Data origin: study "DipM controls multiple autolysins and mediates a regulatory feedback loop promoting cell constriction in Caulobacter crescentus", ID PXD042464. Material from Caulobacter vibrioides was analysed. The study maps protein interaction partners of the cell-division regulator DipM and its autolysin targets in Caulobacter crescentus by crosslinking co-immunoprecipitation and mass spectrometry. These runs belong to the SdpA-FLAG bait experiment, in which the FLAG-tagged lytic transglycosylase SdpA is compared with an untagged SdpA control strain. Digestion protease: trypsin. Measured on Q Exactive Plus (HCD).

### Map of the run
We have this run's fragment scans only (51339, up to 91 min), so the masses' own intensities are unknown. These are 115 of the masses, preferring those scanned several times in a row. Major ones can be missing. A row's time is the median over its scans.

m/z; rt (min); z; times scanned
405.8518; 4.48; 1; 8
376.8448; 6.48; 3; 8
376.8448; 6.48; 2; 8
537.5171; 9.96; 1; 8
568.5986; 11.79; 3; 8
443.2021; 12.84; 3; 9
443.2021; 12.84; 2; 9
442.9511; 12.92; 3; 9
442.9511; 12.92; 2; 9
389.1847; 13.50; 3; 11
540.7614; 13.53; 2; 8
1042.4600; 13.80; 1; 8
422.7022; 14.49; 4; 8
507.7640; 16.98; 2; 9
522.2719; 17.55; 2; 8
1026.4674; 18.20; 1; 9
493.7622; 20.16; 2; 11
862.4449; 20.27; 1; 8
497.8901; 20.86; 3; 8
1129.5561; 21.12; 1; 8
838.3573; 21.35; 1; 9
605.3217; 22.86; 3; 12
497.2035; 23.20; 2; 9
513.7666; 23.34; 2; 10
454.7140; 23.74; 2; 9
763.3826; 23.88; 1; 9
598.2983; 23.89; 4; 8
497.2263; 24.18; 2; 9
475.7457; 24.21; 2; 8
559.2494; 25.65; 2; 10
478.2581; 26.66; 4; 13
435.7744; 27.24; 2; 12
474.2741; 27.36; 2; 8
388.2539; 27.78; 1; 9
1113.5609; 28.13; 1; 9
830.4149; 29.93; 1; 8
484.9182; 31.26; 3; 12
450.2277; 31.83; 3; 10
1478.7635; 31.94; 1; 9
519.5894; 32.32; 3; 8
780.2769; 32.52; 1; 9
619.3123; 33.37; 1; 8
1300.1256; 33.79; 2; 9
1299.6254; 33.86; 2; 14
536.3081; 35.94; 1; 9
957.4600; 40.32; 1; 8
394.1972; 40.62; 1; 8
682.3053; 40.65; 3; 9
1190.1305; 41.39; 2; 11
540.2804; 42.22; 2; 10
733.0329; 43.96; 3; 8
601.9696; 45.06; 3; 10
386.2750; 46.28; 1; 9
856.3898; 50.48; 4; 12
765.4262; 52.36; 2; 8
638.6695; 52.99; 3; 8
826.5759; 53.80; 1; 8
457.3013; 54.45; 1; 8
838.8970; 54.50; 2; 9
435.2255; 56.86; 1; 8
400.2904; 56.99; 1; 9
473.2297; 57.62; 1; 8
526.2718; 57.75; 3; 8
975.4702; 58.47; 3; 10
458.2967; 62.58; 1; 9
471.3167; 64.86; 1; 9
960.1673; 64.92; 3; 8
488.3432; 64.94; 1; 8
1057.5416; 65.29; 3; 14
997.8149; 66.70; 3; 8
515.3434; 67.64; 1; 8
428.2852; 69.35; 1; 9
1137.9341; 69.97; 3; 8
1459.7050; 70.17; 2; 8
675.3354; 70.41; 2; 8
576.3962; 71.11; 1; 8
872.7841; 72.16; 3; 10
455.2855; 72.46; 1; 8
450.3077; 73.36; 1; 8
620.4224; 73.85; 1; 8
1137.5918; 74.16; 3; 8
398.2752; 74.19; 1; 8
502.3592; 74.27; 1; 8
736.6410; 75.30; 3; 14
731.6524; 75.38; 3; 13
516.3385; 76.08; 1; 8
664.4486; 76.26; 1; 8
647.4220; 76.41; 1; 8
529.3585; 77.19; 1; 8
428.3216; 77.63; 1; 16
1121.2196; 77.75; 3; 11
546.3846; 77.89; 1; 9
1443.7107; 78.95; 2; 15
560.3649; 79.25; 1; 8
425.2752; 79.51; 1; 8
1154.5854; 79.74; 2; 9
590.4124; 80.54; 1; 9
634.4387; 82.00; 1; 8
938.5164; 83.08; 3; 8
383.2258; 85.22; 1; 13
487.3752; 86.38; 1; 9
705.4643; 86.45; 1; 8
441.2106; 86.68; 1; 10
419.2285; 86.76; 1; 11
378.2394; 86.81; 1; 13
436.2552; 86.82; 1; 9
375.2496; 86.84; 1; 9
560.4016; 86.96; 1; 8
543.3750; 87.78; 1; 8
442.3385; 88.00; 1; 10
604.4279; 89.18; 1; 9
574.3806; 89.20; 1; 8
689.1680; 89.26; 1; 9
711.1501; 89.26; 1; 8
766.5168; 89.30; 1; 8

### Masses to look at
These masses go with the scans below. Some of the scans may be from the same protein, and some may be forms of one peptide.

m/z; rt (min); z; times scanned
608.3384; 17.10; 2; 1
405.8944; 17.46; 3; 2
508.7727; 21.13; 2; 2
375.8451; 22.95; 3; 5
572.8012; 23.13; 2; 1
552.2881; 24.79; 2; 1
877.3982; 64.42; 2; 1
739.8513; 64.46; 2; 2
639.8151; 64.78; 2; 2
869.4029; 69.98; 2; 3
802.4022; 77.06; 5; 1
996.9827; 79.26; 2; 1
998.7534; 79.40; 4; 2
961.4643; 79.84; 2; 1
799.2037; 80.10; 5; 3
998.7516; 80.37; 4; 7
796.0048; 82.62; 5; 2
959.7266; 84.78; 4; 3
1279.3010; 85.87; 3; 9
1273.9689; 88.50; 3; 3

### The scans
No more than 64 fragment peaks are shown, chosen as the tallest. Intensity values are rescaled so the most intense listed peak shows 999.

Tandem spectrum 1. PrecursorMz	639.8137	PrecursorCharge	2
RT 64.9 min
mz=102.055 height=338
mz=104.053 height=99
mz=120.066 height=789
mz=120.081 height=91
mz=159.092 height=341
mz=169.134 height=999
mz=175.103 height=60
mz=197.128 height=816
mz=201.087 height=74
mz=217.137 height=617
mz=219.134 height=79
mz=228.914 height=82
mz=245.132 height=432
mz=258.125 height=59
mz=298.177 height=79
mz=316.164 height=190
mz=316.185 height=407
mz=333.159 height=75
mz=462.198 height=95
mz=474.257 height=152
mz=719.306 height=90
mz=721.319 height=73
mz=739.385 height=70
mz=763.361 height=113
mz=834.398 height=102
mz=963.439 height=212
Match: MIAWFGGAEPVT (prob. 0.99)
From: Soluble lytic murein transglycosylase SdpA (sdpA, A0A0H3C7P1)
Marked peaks:
mz,ion
120.066,y1
219.134,y2
316.185,y3
245.132,b2
763.361,b7
834.398,b8
963.439,b9
102.055,y1-H2O
298.177,y3-H2O
217.137,a2
169.134,int PV-CO
197.128,int PV
201.087,int AE
258.125,int AW
104.053,imm(M)
120.081,imm(F)
159.092,imm(W)

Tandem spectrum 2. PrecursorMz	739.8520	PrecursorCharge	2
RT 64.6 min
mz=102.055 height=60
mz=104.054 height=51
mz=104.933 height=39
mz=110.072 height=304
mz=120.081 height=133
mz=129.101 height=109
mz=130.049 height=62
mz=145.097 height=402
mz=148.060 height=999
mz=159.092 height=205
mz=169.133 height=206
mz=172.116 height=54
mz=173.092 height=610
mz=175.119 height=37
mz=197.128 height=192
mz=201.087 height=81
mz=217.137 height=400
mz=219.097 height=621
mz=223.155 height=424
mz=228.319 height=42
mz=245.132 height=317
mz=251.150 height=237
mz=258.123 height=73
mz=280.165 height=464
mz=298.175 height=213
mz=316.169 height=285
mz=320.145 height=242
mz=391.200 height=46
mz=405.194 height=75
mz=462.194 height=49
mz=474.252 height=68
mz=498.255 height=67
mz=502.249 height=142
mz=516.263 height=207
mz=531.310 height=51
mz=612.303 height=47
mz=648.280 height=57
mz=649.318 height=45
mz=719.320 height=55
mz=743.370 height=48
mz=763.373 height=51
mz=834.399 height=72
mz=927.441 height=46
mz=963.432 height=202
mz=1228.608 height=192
Compared with scan 1, the neutral mass is about 200.08 Da heavier. Shared peaks include that scan's b2, b8 and b9. Moved by the same mass: that scan's y1 to 320.145 (y3 here), y3 to 516.263 (y5 here).
Match: MIAWFGGAEPVTAE (prob. 0.99)
From: Soluble lytic murein transglycosylase SdpA (sdpA, A0A0H3C7P1)
Marked peaks:
mz,ion
148.060,y1
219.097,y2
320.145,y3
516.263,y5
245.132,b2
316.169,b3
502.249,b4
649.318,b5
834.399,b8
963.432,b9
130.049,y1-H2O
201.087,y2-H2O
498.255,y5-H2O
217.137,a2
474.252,a4
145.097,int TA-CO
169.133,int PV-CO
173.092,int TA
197.128,int PV
258.123,int AW
280.165,int PVT-H2O
298.175,int PVT
405.194,int AWF
102.055,imm(E)
104.054,imm(M)
120.081,imm(F)
159.092,imm(W)

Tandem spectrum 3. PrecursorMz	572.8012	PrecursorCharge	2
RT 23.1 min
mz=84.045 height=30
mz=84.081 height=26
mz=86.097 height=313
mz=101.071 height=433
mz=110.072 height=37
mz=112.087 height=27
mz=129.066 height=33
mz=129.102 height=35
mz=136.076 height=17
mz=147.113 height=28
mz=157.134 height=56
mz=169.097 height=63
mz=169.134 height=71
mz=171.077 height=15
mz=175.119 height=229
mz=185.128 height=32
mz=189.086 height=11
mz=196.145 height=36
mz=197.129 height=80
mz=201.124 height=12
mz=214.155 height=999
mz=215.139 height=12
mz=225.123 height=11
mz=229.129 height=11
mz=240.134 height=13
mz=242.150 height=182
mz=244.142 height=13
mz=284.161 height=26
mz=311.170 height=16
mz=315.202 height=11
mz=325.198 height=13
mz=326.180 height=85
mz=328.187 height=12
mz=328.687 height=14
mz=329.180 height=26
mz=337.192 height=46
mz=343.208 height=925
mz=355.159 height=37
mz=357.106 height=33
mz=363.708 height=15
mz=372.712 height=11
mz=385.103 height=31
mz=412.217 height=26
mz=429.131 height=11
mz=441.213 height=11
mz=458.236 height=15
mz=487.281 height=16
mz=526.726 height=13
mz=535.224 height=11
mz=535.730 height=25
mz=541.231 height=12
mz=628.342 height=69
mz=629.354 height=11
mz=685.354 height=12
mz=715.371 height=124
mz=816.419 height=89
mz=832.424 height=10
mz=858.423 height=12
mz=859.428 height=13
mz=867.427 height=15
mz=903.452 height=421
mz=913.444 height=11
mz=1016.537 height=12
Match: [Carbamidomethyl]-ALSTSGLDPAR (prob. 0.90)
From: Soluble lytic murein transglycosylase SdpA (sdpA, A0A0H3C7P1)
Marked peaks:
mz,ion
175.119,y1
343.208,y3
458.236,y4
628.342,y6
715.371,y7
816.419,y8
903.452,y9
1016.537,y10
129.066,b1
242.150,b2
329.180,b3
229.129,y2-NH3
325.198,y3-H2O
326.180,y3-NH3
441.213,y4-NH3
311.170,b3-H2O
412.217,b4-H2O
101.071,a1
214.155,a2
169.097,int PA
171.077,int ST-H2O
189.086,int ST
201.124,int LS
86.097,imm(L/I)
112.087,imm(R-NH3)

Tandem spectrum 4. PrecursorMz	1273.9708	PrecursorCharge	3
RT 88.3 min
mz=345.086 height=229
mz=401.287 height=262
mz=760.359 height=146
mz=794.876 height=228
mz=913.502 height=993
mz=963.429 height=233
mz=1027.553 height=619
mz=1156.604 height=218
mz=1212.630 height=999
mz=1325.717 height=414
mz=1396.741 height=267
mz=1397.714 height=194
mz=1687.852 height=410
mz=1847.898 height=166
Match: MIAWFGGAEPVTAEGAMALASAYQAIGQNPQATDLIR (prob. 0.60)
From: Soluble lytic murein transglycosylase SdpA (sdpA, A0A0H3C7P1), if the peptide is right
Marked peaks:
mz,ion
401.287,y3
913.502,y8
1027.553,y9
1212.630,y11
1325.717,y12
1396.741,y13
1687.852,y15
963.429,b9

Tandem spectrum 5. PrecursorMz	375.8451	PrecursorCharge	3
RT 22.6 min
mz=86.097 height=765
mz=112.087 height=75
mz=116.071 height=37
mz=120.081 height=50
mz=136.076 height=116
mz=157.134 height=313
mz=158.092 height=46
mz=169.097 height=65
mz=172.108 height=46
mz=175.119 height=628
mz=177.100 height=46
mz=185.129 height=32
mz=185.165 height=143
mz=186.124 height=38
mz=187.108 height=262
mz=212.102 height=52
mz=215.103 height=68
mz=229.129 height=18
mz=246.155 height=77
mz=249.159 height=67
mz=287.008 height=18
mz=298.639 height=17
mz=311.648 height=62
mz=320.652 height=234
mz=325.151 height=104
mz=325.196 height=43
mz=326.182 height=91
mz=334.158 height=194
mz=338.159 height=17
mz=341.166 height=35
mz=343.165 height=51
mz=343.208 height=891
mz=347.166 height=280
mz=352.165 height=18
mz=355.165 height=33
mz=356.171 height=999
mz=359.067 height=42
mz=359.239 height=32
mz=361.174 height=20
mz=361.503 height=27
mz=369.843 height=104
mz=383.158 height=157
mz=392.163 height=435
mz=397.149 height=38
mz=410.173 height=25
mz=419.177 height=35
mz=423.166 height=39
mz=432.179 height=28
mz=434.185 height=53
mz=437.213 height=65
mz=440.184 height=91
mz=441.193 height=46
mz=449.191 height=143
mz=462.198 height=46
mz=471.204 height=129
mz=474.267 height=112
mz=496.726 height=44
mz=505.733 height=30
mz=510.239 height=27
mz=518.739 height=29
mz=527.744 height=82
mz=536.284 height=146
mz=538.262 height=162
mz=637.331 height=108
Match: ALSTSGLDPAR + a calcium ion in place of two protons (+37.947 Da) (site open) (prob. 0.90)
From: Soluble lytic murein transglycosylase SdpA (sdpA, A0A0H3C7P1)
Marked peaks:
mz,ion
175.119,y1
246.155,y2
343.208,y3
172.108,y3²⁺
471.204,y9²⁺
527.744,y10²⁺
352.165,y10³⁺
185.129,b2
158.092,y1-NH3
229.129,y2-NH3
325.196,y3-H2O
326.182,y3-NH3
419.177,y8-NH3²⁺
462.198,y9-H2O²⁺
518.739,y10-H2O²⁺
157.134,a2
369.843,prec-H2O³⁺
169.097,int PA
86.097,imm(L/I)
112.087,imm(R-NH3)

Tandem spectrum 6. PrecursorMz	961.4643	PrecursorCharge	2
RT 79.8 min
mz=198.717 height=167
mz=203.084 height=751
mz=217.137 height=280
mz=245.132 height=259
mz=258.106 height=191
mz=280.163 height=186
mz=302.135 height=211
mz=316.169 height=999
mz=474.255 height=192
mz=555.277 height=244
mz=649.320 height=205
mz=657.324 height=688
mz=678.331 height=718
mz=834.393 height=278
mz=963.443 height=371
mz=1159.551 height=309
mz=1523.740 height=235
Relative to scan 2, the neutral mass is about 443.22 Da heavier. Shared peaks include scan 2's b2, b3, b5, b8 and b9.
Match: MIAWFGGAEPVTAEGAMAL (prob. 0.90)
From: Soluble lytic murein transglycosylase SdpA (sdpA, A0A0H3C7P1)
Marked peaks:
mz,ion
245.132,b2
316.169,b3
649.320,b5
834.393,b8
963.443,b9
1159.551,b11
217.137,a2
203.084,int AM
258.106,int GAE
302.135,int TAE
555.277,int PVTAEG

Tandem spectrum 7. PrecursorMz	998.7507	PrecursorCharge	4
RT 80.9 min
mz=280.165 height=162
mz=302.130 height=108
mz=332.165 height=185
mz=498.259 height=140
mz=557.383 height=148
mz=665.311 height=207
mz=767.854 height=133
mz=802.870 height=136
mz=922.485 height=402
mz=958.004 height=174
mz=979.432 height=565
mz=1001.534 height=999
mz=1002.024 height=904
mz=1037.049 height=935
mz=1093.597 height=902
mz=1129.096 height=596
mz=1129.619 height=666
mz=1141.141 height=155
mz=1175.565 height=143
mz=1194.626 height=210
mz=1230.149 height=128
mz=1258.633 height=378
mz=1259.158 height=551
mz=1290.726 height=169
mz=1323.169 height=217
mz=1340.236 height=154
Match: M[Oxidation]IAWFGGAEPVTAEGAMALASAYQAIGQNPQATDLIRR (prob. 0.90)
From: Soluble lytic murein transglycosylase SdpA (sdpA, A0A0H3C7P1)
Marked peaks:
mz,ion
557.383,y4
922.485,y16²⁺
958.004,y17²⁺
1001.534,y18²⁺
1037.049,y19²⁺
1093.597,y20²⁺
1129.096,y21²⁺
1194.626,y22²⁺
1230.149,y23²⁺
1258.633,y24²⁺
1323.169,y25²⁺
332.165,b3
665.311,b5
979.432,b9
1175.565,b11

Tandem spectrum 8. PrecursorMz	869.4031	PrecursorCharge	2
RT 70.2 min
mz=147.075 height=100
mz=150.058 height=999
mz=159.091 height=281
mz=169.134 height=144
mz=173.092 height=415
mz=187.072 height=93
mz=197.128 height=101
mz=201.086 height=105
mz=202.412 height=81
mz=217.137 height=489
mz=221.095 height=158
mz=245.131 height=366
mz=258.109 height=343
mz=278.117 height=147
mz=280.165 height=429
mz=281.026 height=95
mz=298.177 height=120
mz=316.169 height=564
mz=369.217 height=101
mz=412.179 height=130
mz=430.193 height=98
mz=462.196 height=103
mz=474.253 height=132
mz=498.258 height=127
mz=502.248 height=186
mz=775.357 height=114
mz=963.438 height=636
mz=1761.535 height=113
Relative to scan 6, this peptide measures about 184.12 Da lighter. Recurring here: scan 6's b2, b3 and b9.
Match: MIAWFGGAEPVTAEGAM (prob. 0.90)
From: Soluble lytic murein transglycosylase SdpA (sdpA, A0A0H3C7P1)
Marked peaks:
mz,ion
150.058,y1
221.095,y2
278.117,y3
775.357,y8
245.131,b2
316.169,b3
502.248,b4
963.438,b9
217.137,a2
474.253,a4
169.134,int PV-CO
173.092,int TA
187.072,int EG
197.128,int PV
201.086,int AE
258.109,int GAE
280.165,int PVT-H2O
298.177,int PVT
498.258,int PVTAE
159.091,imm(W)

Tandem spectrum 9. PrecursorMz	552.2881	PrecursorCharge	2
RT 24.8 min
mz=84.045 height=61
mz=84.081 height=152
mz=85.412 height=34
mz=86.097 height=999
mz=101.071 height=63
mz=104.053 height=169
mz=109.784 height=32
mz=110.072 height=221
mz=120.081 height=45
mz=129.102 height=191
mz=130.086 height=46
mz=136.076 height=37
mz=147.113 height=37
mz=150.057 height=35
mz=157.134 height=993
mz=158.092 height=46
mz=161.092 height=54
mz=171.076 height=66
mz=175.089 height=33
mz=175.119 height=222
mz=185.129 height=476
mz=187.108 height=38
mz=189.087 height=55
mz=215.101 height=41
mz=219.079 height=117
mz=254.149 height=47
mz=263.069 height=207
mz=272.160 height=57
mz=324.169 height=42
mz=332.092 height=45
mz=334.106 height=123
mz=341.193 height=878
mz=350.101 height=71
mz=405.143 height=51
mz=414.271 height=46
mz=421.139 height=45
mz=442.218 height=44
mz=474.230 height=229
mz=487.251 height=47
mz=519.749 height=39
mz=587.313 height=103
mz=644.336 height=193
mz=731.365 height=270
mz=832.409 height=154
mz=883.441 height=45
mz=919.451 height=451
Match: ALSTSGLDP[Oxidation]AR (prob. 0.70)
From: Soluble lytic murein transglycosylase SdpA (sdpA, A0A0H3C7P1), if the peptide is right
Marked peaks:
mz,ion
175.119,y1
474.230,y4
587.313,y5
644.336,y6
731.365,y7
832.409,y8
919.451,y9
185.129,b2
272.160,b3
158.092,y1-NH3
341.193,y3-H2O
254.149,b3-H2O
157.134,a2
161.092,int ST-CO
171.076,int ST-H2O
189.087,int ST
86.097,imm(L/I)

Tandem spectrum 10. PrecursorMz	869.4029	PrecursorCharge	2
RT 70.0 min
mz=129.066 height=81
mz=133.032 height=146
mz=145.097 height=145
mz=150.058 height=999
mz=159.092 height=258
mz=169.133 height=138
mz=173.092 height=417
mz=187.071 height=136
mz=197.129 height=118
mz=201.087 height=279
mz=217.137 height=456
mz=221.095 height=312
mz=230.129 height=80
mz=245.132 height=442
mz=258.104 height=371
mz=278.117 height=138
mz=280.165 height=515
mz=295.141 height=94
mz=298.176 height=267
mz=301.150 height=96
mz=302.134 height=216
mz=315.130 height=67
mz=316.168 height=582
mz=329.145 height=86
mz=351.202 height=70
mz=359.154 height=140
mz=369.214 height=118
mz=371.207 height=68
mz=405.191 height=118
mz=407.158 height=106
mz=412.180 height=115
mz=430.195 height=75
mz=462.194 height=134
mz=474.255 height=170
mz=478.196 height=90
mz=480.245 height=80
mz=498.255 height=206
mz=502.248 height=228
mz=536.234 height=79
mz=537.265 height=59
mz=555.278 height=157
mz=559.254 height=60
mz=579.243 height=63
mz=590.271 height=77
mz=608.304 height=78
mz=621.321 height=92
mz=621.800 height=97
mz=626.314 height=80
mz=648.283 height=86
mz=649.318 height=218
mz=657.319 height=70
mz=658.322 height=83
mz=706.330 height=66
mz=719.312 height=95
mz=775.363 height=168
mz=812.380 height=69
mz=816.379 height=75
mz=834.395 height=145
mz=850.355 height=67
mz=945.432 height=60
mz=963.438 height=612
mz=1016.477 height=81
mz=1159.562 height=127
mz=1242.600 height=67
The same precursor as scan 8 and at about the same time. Shared peaks include scan 8's b2, b3, b4, b9, y1, y2, y3 and y8.
Match: MIAWFGGAEPVTAEGAM (prob. 0.99)
From: Soluble lytic murein transglycosylase SdpA (sdpA, A0A0H3C7P1)
Marked peaks:
mz,ion
150.058,y1
221.095,y2
278.117,y3
407.158,y4
478.196,y5
579.243,y6
775.363,y8
245.132,b2
316.168,b3
502.248,b4
649.318,b5
706.330,b6
834.395,b8
963.438,b9
1159.562,b11
816.379,b8-H2O
945.432,b9-H2O
1242.600,b12-H2O
217.137,a2
474.255,a4
621.321,a5
129.066,int GA
145.097,int TA-CO
169.133,int PV-CO
173.092,int TA
187.071,int EG
197.129,int PV
201.087,int AE
280.165,int PVT-H2O
298.176,int PVT
302.134,int TAE
315.130,int GGAE
329.145,int AEGA
359.154,int TAEG
369.214,int PVTA
371.207,int IAW
405.191,int AWF
498.255,int PVTAE
555.278,int PVTAEG
159.092,imm(W)

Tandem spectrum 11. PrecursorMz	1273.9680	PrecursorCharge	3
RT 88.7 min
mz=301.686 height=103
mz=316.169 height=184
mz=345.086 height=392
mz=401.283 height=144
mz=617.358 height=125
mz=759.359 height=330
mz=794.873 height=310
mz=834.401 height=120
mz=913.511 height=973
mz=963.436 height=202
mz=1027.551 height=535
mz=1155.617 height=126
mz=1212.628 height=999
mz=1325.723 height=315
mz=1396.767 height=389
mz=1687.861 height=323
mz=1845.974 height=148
Relative to scan 6, the neutral mass is about 1897.97 Da heavier. Recurring here: scan 6's b3, b8 and b9.
Match: MIAWFGGAEPVTAEGAMALASAYQAIGQNPQATDLIR (prob. 0.90)
From: Soluble lytic murein transglycosylase SdpA (sdpA, A0A0H3C7P1)
Marked peaks:
mz,ion
401.283,y3
617.358,y5
913.511,y8
1027.551,y9
1155.617,y10
1212.628,y11
1325.723,y12
1396.767,y13
1687.861,y15
1845.974,y17
316.169,b3
834.401,b8
963.436,b9

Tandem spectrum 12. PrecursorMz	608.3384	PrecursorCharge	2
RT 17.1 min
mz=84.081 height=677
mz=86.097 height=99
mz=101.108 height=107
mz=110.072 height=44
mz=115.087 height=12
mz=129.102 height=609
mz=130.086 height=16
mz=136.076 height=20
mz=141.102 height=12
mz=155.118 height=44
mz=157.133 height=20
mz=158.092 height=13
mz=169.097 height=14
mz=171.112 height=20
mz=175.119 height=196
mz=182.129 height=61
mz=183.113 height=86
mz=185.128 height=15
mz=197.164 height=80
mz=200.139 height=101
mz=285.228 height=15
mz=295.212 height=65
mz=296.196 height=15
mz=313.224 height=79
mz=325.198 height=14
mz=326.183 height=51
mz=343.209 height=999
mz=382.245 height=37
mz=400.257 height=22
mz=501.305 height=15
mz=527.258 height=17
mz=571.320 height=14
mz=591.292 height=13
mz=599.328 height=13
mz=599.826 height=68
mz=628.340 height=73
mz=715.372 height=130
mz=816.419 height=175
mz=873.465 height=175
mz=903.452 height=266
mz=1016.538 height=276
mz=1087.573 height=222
Relative to scan 3, the neutral mass is about 71.07 Da heavier. Shared peaks include that scan's y1, y3, y6, y7, y8, y9 and y10. Shifted by that mass: scan 3's b1 to 200.139 (b2 here), b2 to 313.224 (b3 here), b3 to 400.257 (b4 here).
Match: KALSTSGLDPAR (prob. 0.99)
From: Soluble lytic murein transglycosylase SdpA (sdpA, A0A0H3C7P1)
Marked peaks:
mz,ion
175.119,y1
343.209,y3
571.320,y5
628.340,y6
715.372,y7
816.419,y8
903.452,y9
1016.538,y10
1087.573,y11
200.139,b2
313.224,b3
400.257,b4
501.305,b5
873.465,b9
158.092,y1-NH3
325.198,y3-H2O
326.183,y3-NH3
182.129,b2-H2O
183.113,b2-NH3
295.212,b3-H2O
296.196,b3-NH3
382.245,b4-H2O
101.108,a1
285.228,a3
599.328,prec-H2O²⁺
599.826,prec-NH3²⁺
141.102,int PA-CO
157.133,int AL-CO
169.097,int PA
171.112,int GL
185.128,int AL
84.081,imm(K-NH3)
86.097,imm(L/I)

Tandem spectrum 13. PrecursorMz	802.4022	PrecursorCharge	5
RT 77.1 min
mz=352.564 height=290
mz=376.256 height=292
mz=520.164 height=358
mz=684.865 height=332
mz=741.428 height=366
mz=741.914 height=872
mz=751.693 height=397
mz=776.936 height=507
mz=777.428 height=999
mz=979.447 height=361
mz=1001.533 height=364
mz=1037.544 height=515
Match: M[Oxidation]IAWFGGAEPVTAEGAM[Oxidation]ALASAYQAIGQNPQATDLIRR (prob. 0.60)
From: Soluble lytic murein transglycosylase SdpA (sdpA, A0A0H3C7P1), if the peptide is right
Marked peaks:
mz,ion
684.865,y12²⁺
776.936,y14²⁺
1001.533,y18²⁺
979.447,b9

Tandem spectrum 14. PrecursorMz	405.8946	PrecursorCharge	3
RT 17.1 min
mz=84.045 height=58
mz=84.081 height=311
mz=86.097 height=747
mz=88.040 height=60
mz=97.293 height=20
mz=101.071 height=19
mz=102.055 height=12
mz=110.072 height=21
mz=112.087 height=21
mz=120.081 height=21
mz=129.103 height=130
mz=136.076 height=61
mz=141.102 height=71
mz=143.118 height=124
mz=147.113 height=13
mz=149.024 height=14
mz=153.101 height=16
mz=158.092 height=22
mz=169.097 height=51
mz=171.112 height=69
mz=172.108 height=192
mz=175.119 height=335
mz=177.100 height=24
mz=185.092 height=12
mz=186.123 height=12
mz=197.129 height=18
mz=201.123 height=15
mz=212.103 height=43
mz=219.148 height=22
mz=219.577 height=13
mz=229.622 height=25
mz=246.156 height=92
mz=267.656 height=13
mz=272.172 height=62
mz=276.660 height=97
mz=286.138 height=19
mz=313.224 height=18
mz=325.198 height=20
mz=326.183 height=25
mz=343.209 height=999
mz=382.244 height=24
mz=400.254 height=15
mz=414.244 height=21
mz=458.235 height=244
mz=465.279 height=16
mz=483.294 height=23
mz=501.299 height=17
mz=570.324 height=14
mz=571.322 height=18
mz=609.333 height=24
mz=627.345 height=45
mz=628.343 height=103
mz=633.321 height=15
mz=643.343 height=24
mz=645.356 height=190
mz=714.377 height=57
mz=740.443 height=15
Same neutral mass as scan 12, in a different charge state and at about the same time. The peaks in common include scan 12's b3, b4, b5, y1, y3, y5 and y6.
Match: KALSTSGLDPAR (prob. 0.99)
From: Soluble lytic murein transglycosylase SdpA (sdpA, A0A0H3C7P1)
Marked peaks:
mz,ion
175.119,y1
246.156,y2
343.209,y3
172.108,y3²⁺
458.235,y4
229.622,y4²⁺
571.322,y5
628.343,y6
313.224,b3
400.254,b4
501.299,b5
645.356,b7
158.092,y1-NH3
325.198,y3-H2O
326.183,y3-NH3
382.244,b4-H2O
483.294,b5-H2O
570.324,b6-H2O
627.345,b7-H2O
141.102,int PA-CO
143.118,int GL-CO
169.097,int PA
171.112,int GL
201.123,int LS
286.138,int GLD
84.081,imm(K-NH3)
86.097,imm(L/I)
88.040,imm(D)
112.087,imm(R-NH3)

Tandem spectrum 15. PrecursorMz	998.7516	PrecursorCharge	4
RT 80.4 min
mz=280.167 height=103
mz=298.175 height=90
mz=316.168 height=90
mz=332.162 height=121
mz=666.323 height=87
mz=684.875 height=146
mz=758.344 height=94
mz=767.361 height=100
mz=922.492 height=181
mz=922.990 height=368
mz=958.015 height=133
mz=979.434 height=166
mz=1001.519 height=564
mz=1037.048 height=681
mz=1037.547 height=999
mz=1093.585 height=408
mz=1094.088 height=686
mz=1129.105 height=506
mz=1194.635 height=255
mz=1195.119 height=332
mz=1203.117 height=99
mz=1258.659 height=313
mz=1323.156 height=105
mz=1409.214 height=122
The same precursor as scan 7. The peaks in common include that scan's y17²⁺, y18²⁺, y19²⁺, y20²⁺, y21²⁺, y22²⁺, y24²⁺ and y25²⁺.
Match: M[Oxidation]IAWFGGAEPVTAEGAMALASAYQAIGQNPQATDLIRR (prob. 0.90)
From: Soluble lytic murein transglycosylase SdpA (sdpA, A0A0H3C7P1)
Marked peaks:
mz,ion
684.875,y12²⁺
922.492,y16²⁺
958.015,y17²⁺
1001.519,y18²⁺
1037.048,y19²⁺
1093.585,y20²⁺
1129.105,y21²⁺
1194.635,y22²⁺
1258.659,y24²⁺
1323.156,y25²⁺
1409.214,y27²⁺
332.162,b3
979.434,b9
280.167,int PVT-H2O
298.175,int PVT
316.168,int MAL
922.990,y16²⁺ M+1
1037.547,y19²⁺ M+1
1094.088,y20²⁺ M+1

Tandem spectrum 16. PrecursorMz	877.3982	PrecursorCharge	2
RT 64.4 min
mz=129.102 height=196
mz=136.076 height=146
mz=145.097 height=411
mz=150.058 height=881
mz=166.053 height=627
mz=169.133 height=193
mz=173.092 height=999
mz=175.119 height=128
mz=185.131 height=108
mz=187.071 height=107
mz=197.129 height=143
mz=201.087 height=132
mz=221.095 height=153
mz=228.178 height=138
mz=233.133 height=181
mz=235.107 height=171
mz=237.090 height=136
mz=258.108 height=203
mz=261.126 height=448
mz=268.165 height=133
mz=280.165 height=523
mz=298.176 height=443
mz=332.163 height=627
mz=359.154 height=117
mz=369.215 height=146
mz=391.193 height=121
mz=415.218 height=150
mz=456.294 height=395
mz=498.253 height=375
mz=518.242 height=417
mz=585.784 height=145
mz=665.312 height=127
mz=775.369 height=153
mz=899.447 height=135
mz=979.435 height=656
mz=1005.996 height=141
Against scan 8, the neutral mass is about 15.99 Da heavier. Recurring here: scan 8's y1, y2 and y8. Shifted by that mass: scan 8's b2 to 261.126, b3 to 332.163, b4 to 518.242, b9 to 979.435.
Match: M[Oxidation]IAWFGGAEPVTAEGAM (prob. 0.90)
From: Soluble lytic murein transglycosylase SdpA (sdpA, A0A0H3C7P1)
Marked peaks:
mz,ion
150.058,y1
221.095,y2
775.369,y8
261.126,b2
332.163,b3
518.242,b4
665.312,b5
979.435,b9
197.129,b2-CH4SO
268.165,b3-CH4SO
233.133,a2
258.108,int GAE
280.165,int PVT-H2O
298.176,int PVT
359.154,int TAEG
369.215,int PVTA
498.253,int PVTAE

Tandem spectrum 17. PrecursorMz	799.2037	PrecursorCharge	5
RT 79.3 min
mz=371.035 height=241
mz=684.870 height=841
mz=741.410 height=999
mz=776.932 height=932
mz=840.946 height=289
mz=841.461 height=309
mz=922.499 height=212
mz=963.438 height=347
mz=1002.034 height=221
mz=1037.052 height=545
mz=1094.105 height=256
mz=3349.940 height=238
Same neutral mass as scan 15, at another charge. A modification may sit on another residue here, which would move the fragments between the two sites. The peaks in common include scan 15's y12²⁺, y16²⁺ and y19²⁺.
Match: MIAWFGGAEPVTAEGAM[Oxidation]ALASAYQAIGQNPQATDLIRR (prob. 0.60)
From: Soluble lytic murein transglycosylase SdpA (sdpA, A0A0H3C7P1), if the peptide is right
Marked peaks:
mz,ion
684.870,y12²⁺
741.410,y13²⁺
776.932,y14²⁺
840.946,y15²⁺
922.499,y16²⁺
1037.052,y19²⁺
963.438,b9

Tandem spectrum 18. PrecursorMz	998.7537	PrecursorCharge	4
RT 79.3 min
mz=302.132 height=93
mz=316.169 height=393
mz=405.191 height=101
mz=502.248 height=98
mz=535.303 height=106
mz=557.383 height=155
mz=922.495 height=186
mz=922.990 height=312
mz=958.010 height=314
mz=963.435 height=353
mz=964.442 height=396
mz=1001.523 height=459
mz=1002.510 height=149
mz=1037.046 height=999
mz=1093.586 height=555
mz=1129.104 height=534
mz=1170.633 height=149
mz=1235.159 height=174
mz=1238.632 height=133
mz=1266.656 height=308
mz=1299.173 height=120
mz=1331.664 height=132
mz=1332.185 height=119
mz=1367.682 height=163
Same precursor as scan 15. A modification may sit on another residue here, which would move the fragments between the two sites. The peaks in common include scan 15's y16²⁺, y17²⁺, y18²⁺, y19²⁺, y20²⁺ and y21²⁺.
Match: MIAWFGGAEPVTAEGAM[Oxidation]ALASAYQAIGQNPQATDLIRR (prob. 0.90)
From: Soluble lytic murein transglycosylase SdpA (sdpA, A0A0H3C7P1)
Marked peaks:
mz,ion
557.383,y4
535.303,y9²⁺
922.495,y16²⁺
958.010,y17²⁺
1001.523,y18²⁺
1037.046,y19²⁺
1093.586,y20²⁺
1129.104,y21²⁺
1266.656,y24²⁺
316.169,b3
502.248,b4
963.435,b9
1331.664,b13
302.132,int TAE
405.191,int AWF
922.990,y16²⁺ M+1
964.442,b9 M+1

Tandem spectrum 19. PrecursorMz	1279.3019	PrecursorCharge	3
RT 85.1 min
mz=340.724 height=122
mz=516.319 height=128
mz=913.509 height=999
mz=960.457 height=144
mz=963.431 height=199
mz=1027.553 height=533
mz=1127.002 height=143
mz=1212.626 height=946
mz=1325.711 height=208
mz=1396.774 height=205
Compared with scan 11, this peptide measures about 16.00 Da heavier. Shared peaks include that scan's b9, y8, y9, y11, y12 and y13.
Match: MIAWFGGAEPVTAEGAM[Oxidation]ALASAYQAIGQNPQATDLIR (prob. 0.55)
From: Soluble lytic murein transglycosylase SdpA (sdpA, A0A0H3C7P1), if the peptide is right
Marked peaks:
mz,ion
516.319,y4
913.509,y8
1027.553,y9
1212.626,y11
1325.711,y12
1396.774,y13
963.431,b9

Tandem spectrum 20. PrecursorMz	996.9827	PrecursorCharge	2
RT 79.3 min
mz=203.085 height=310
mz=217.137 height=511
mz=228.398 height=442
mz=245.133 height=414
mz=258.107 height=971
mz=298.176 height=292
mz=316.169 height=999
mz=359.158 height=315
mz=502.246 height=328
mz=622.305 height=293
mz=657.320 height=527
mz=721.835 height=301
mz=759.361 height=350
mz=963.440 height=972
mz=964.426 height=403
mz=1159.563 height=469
Compared with scan 6, the neutral mass is about 71.04 Da heavier. Shared peaks include that scan's b2, b3, b9 and b11.
Match: MIAWFGGAEPVTAEGAMALA (prob. 0.85)
From: Soluble lytic murein transglycosylase SdpA (sdpA, A0A0H3C7P1)
Marked peaks:
mz,ion
245.133,b2
316.169,b3
502.246,b4
963.440,b9
1159.563,b11
217.137,a2
203.085,int AM
258.107,int GAE
298.176,int PVT
359.158,int TAEG

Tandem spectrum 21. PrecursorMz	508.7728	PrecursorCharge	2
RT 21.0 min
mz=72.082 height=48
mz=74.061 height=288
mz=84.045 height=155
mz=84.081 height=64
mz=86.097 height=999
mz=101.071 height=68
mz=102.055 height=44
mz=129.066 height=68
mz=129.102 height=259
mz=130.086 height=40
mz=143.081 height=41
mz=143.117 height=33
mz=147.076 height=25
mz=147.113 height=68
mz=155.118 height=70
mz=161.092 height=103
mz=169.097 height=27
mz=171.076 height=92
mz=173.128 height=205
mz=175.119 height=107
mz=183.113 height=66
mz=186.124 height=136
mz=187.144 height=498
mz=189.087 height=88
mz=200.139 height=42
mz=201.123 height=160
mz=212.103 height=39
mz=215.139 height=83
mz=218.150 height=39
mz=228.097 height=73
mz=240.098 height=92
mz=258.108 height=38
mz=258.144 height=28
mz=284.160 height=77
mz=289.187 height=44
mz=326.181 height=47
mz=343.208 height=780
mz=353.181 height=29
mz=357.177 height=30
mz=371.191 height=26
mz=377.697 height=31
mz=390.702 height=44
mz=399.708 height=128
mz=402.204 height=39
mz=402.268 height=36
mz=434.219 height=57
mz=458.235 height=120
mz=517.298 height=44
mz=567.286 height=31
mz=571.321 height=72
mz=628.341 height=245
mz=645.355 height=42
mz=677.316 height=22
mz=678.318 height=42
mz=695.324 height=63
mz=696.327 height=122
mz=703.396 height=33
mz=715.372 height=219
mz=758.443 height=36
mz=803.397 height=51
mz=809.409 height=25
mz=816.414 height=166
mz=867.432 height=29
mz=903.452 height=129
Against scan 3, the neutral mass is about 128.06 Da lighter. The peaks in common include that scan's y1, y3, y4, y6, y7, y8 and y9. Moved by the same mass: scan 3's b3 to 201.123 (b2 here).
Match: LSTSGLDPAR (prob. 0.99)
From: Soluble lytic murein transglycosylase SdpA (sdpA, A0A0H3C7P1)
Marked peaks:
mz,ion
175.119,y1
343.208,y3
458.235,y4
571.321,y5
628.341,y6
715.372,y7
816.414,y8
903.452,y9
201.123,b2
326.181,y3-NH3
399.708,y8-H2O²⁺
183.113,b2-H2O
284.160,b3-H2O
371.191,b4-H2O
173.128,a2
161.092,int ST-CO
169.097,int PA
171.076,int ST-H2O
189.087,int ST
258.144,int SGL
74.061,imm(T)
86.097,imm(L/I)

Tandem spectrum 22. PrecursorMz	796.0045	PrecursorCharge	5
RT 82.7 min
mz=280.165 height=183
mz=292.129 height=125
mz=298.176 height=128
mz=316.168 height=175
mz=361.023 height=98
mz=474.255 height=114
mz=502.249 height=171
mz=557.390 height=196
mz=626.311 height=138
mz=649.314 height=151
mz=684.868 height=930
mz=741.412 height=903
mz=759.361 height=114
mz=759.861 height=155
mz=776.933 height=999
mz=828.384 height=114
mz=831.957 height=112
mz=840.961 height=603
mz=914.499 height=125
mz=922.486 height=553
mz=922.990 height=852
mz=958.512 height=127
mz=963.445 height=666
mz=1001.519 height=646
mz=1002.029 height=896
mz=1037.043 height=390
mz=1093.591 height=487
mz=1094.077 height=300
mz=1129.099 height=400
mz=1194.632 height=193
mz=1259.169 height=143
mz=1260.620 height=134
Against scan 7, the neutral mass is about 15.99 Da lighter. Shared peaks include scan 7's y4, y16²⁺, y18²⁺, y19²⁺, y20²⁺, y21²⁺ and y22²⁺. Moved by the same mass: that scan's b3 to 316.168, b5 to 649.314, b9 to 963.445.
Match: MIAWFGGAEPVTAEGAMALASAYQAIGQNPQATDLIRR (prob. 0.90)
From: Soluble lytic murein transglycosylase SdpA (sdpA, A0A0H3C7P1)
Marked peaks:
mz,ion
557.390,y4
684.868,y12²⁺
741.412,y13²⁺
776.933,y14²⁺
840.961,y15²⁺
922.486,y16²⁺
1001.519,y18²⁺
1037.043,y19²⁺
1093.591,y20²⁺
1129.099,y21²⁺
1194.632,y22²⁺
316.168,b3
502.249,b4
649.314,b5
963.445,b9
1260.620,b12
831.957,y15-H2O²⁺
474.255,a4
280.165,int PVT-H2O
292.129,int YQ
298.176,int PVT
626.311,int PQATDL
922.990,y16²⁺ M+1
1002.029,y18²⁺ M+1

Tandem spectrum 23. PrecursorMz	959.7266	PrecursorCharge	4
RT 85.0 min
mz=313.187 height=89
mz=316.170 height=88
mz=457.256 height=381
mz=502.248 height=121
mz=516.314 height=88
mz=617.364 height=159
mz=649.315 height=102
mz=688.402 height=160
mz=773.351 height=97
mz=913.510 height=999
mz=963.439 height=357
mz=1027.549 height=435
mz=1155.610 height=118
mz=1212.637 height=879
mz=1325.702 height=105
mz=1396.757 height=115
Compared with scan 11, the neutral mass is about 16.00 Da heavier. Recurring here: that scan's b9, y5, y8, y9, y10, y11, y12 and y13.
Match: MIAWFGGAEPVTAEGAM[Oxidation]ALASAYQAIGQNPQATDLIR (prob. 0.90)
From: Soluble lytic murein transglycosylase SdpA (sdpA, A0A0H3C7P1)
Marked peaks:
mz,ion
516.314,y4
617.364,y5
688.402,y6
913.510,y8
457.256,y8²⁺
1027.549,y9
1155.610,y10
1212.637,y11
1325.702,y12
1396.757,y13
316.170,b3
502.248,b4
649.315,b5
963.439,b9
313.187,int QAI

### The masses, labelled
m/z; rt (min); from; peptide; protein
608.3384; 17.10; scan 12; KALSTSGLDPAR; sdpA
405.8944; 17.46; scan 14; KALSTSGLDPAR; sdpA
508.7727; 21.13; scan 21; LSTSGLDPAR; sdpA
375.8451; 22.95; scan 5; ALSTSGLDPAR with a calcium ion in place of two protons (+37.947 Da) (unlocalised); sdpA
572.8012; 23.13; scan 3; [Carbamidomethyl]-ALSTSGLDPAR; sdpA
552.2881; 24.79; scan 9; ALSTSGLDP[Oxidation]AR (uncertain); sdpA, if the peptide is right
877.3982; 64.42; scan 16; M[Oxidation]IAWFGGAEPVTAEGAM; sdpA
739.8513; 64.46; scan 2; MIAWFGGAEPVTAE; sdpA
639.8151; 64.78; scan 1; MIAWFGGAEPVT; sdpA
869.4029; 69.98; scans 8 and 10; MIAWFGGAEPVTAEGAM; sdpA
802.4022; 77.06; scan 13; M[Oxidation]IAWFGGAEPVTAEGAM[Oxidation]ALASAYQAIGQNPQATDLIRR (uncertain); sdpA, if the peptide is right
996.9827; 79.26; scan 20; MIAWFGGAEPVTAEGAMALA; sdpA
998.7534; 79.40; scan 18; MIAWFGGAEPVTAEGAM[Oxidation]ALASAYQAIGQNPQATDLIRR; sdpA
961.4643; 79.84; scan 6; MIAWFGGAEPVTAEGAMAL; sdpA
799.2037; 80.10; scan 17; MIAWFGGAEPVTAEGAM[Oxidation]ALASAYQAIGQNPQATDLIRR (uncertain); sdpA, if the peptide is right
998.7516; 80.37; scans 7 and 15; M[Oxidation]IAWFGGAEPVTAEGAMALASAYQAIGQNPQATDLIRR; sdpA
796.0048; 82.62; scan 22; MIAWFGGAEPVTAEGAMALASAYQAIGQNPQATDLIRR; sdpA
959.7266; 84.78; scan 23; MIAWFGGAEPVTAEGAM[Oxidation]ALASAYQAIGQNPQATDLIR; sdpA
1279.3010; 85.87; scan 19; MIAWFGGAEPVTAEGAM[Oxidation]ALASAYQAIGQNPQATDLIR (uncertain); sdpA, if the peptide is right
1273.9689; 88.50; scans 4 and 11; MIAWFGGAEPVTAEGAMALASAYQAIGQNPQATDLIR; sdpA

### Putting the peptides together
- Scans 1, 2, 3, 5, 6, 7, 8, 10, 11, 12, 14, 15, 16, 18, 20, 21, 22 and 23: 10 peptides of Soluble lytic murein transglycosylase SdpA (sdpA, A0A0H3C7P1). These scans cover residues 129-178 of its 699 residues. Scans 4, 9, 13, 17 and 19 may belong here too.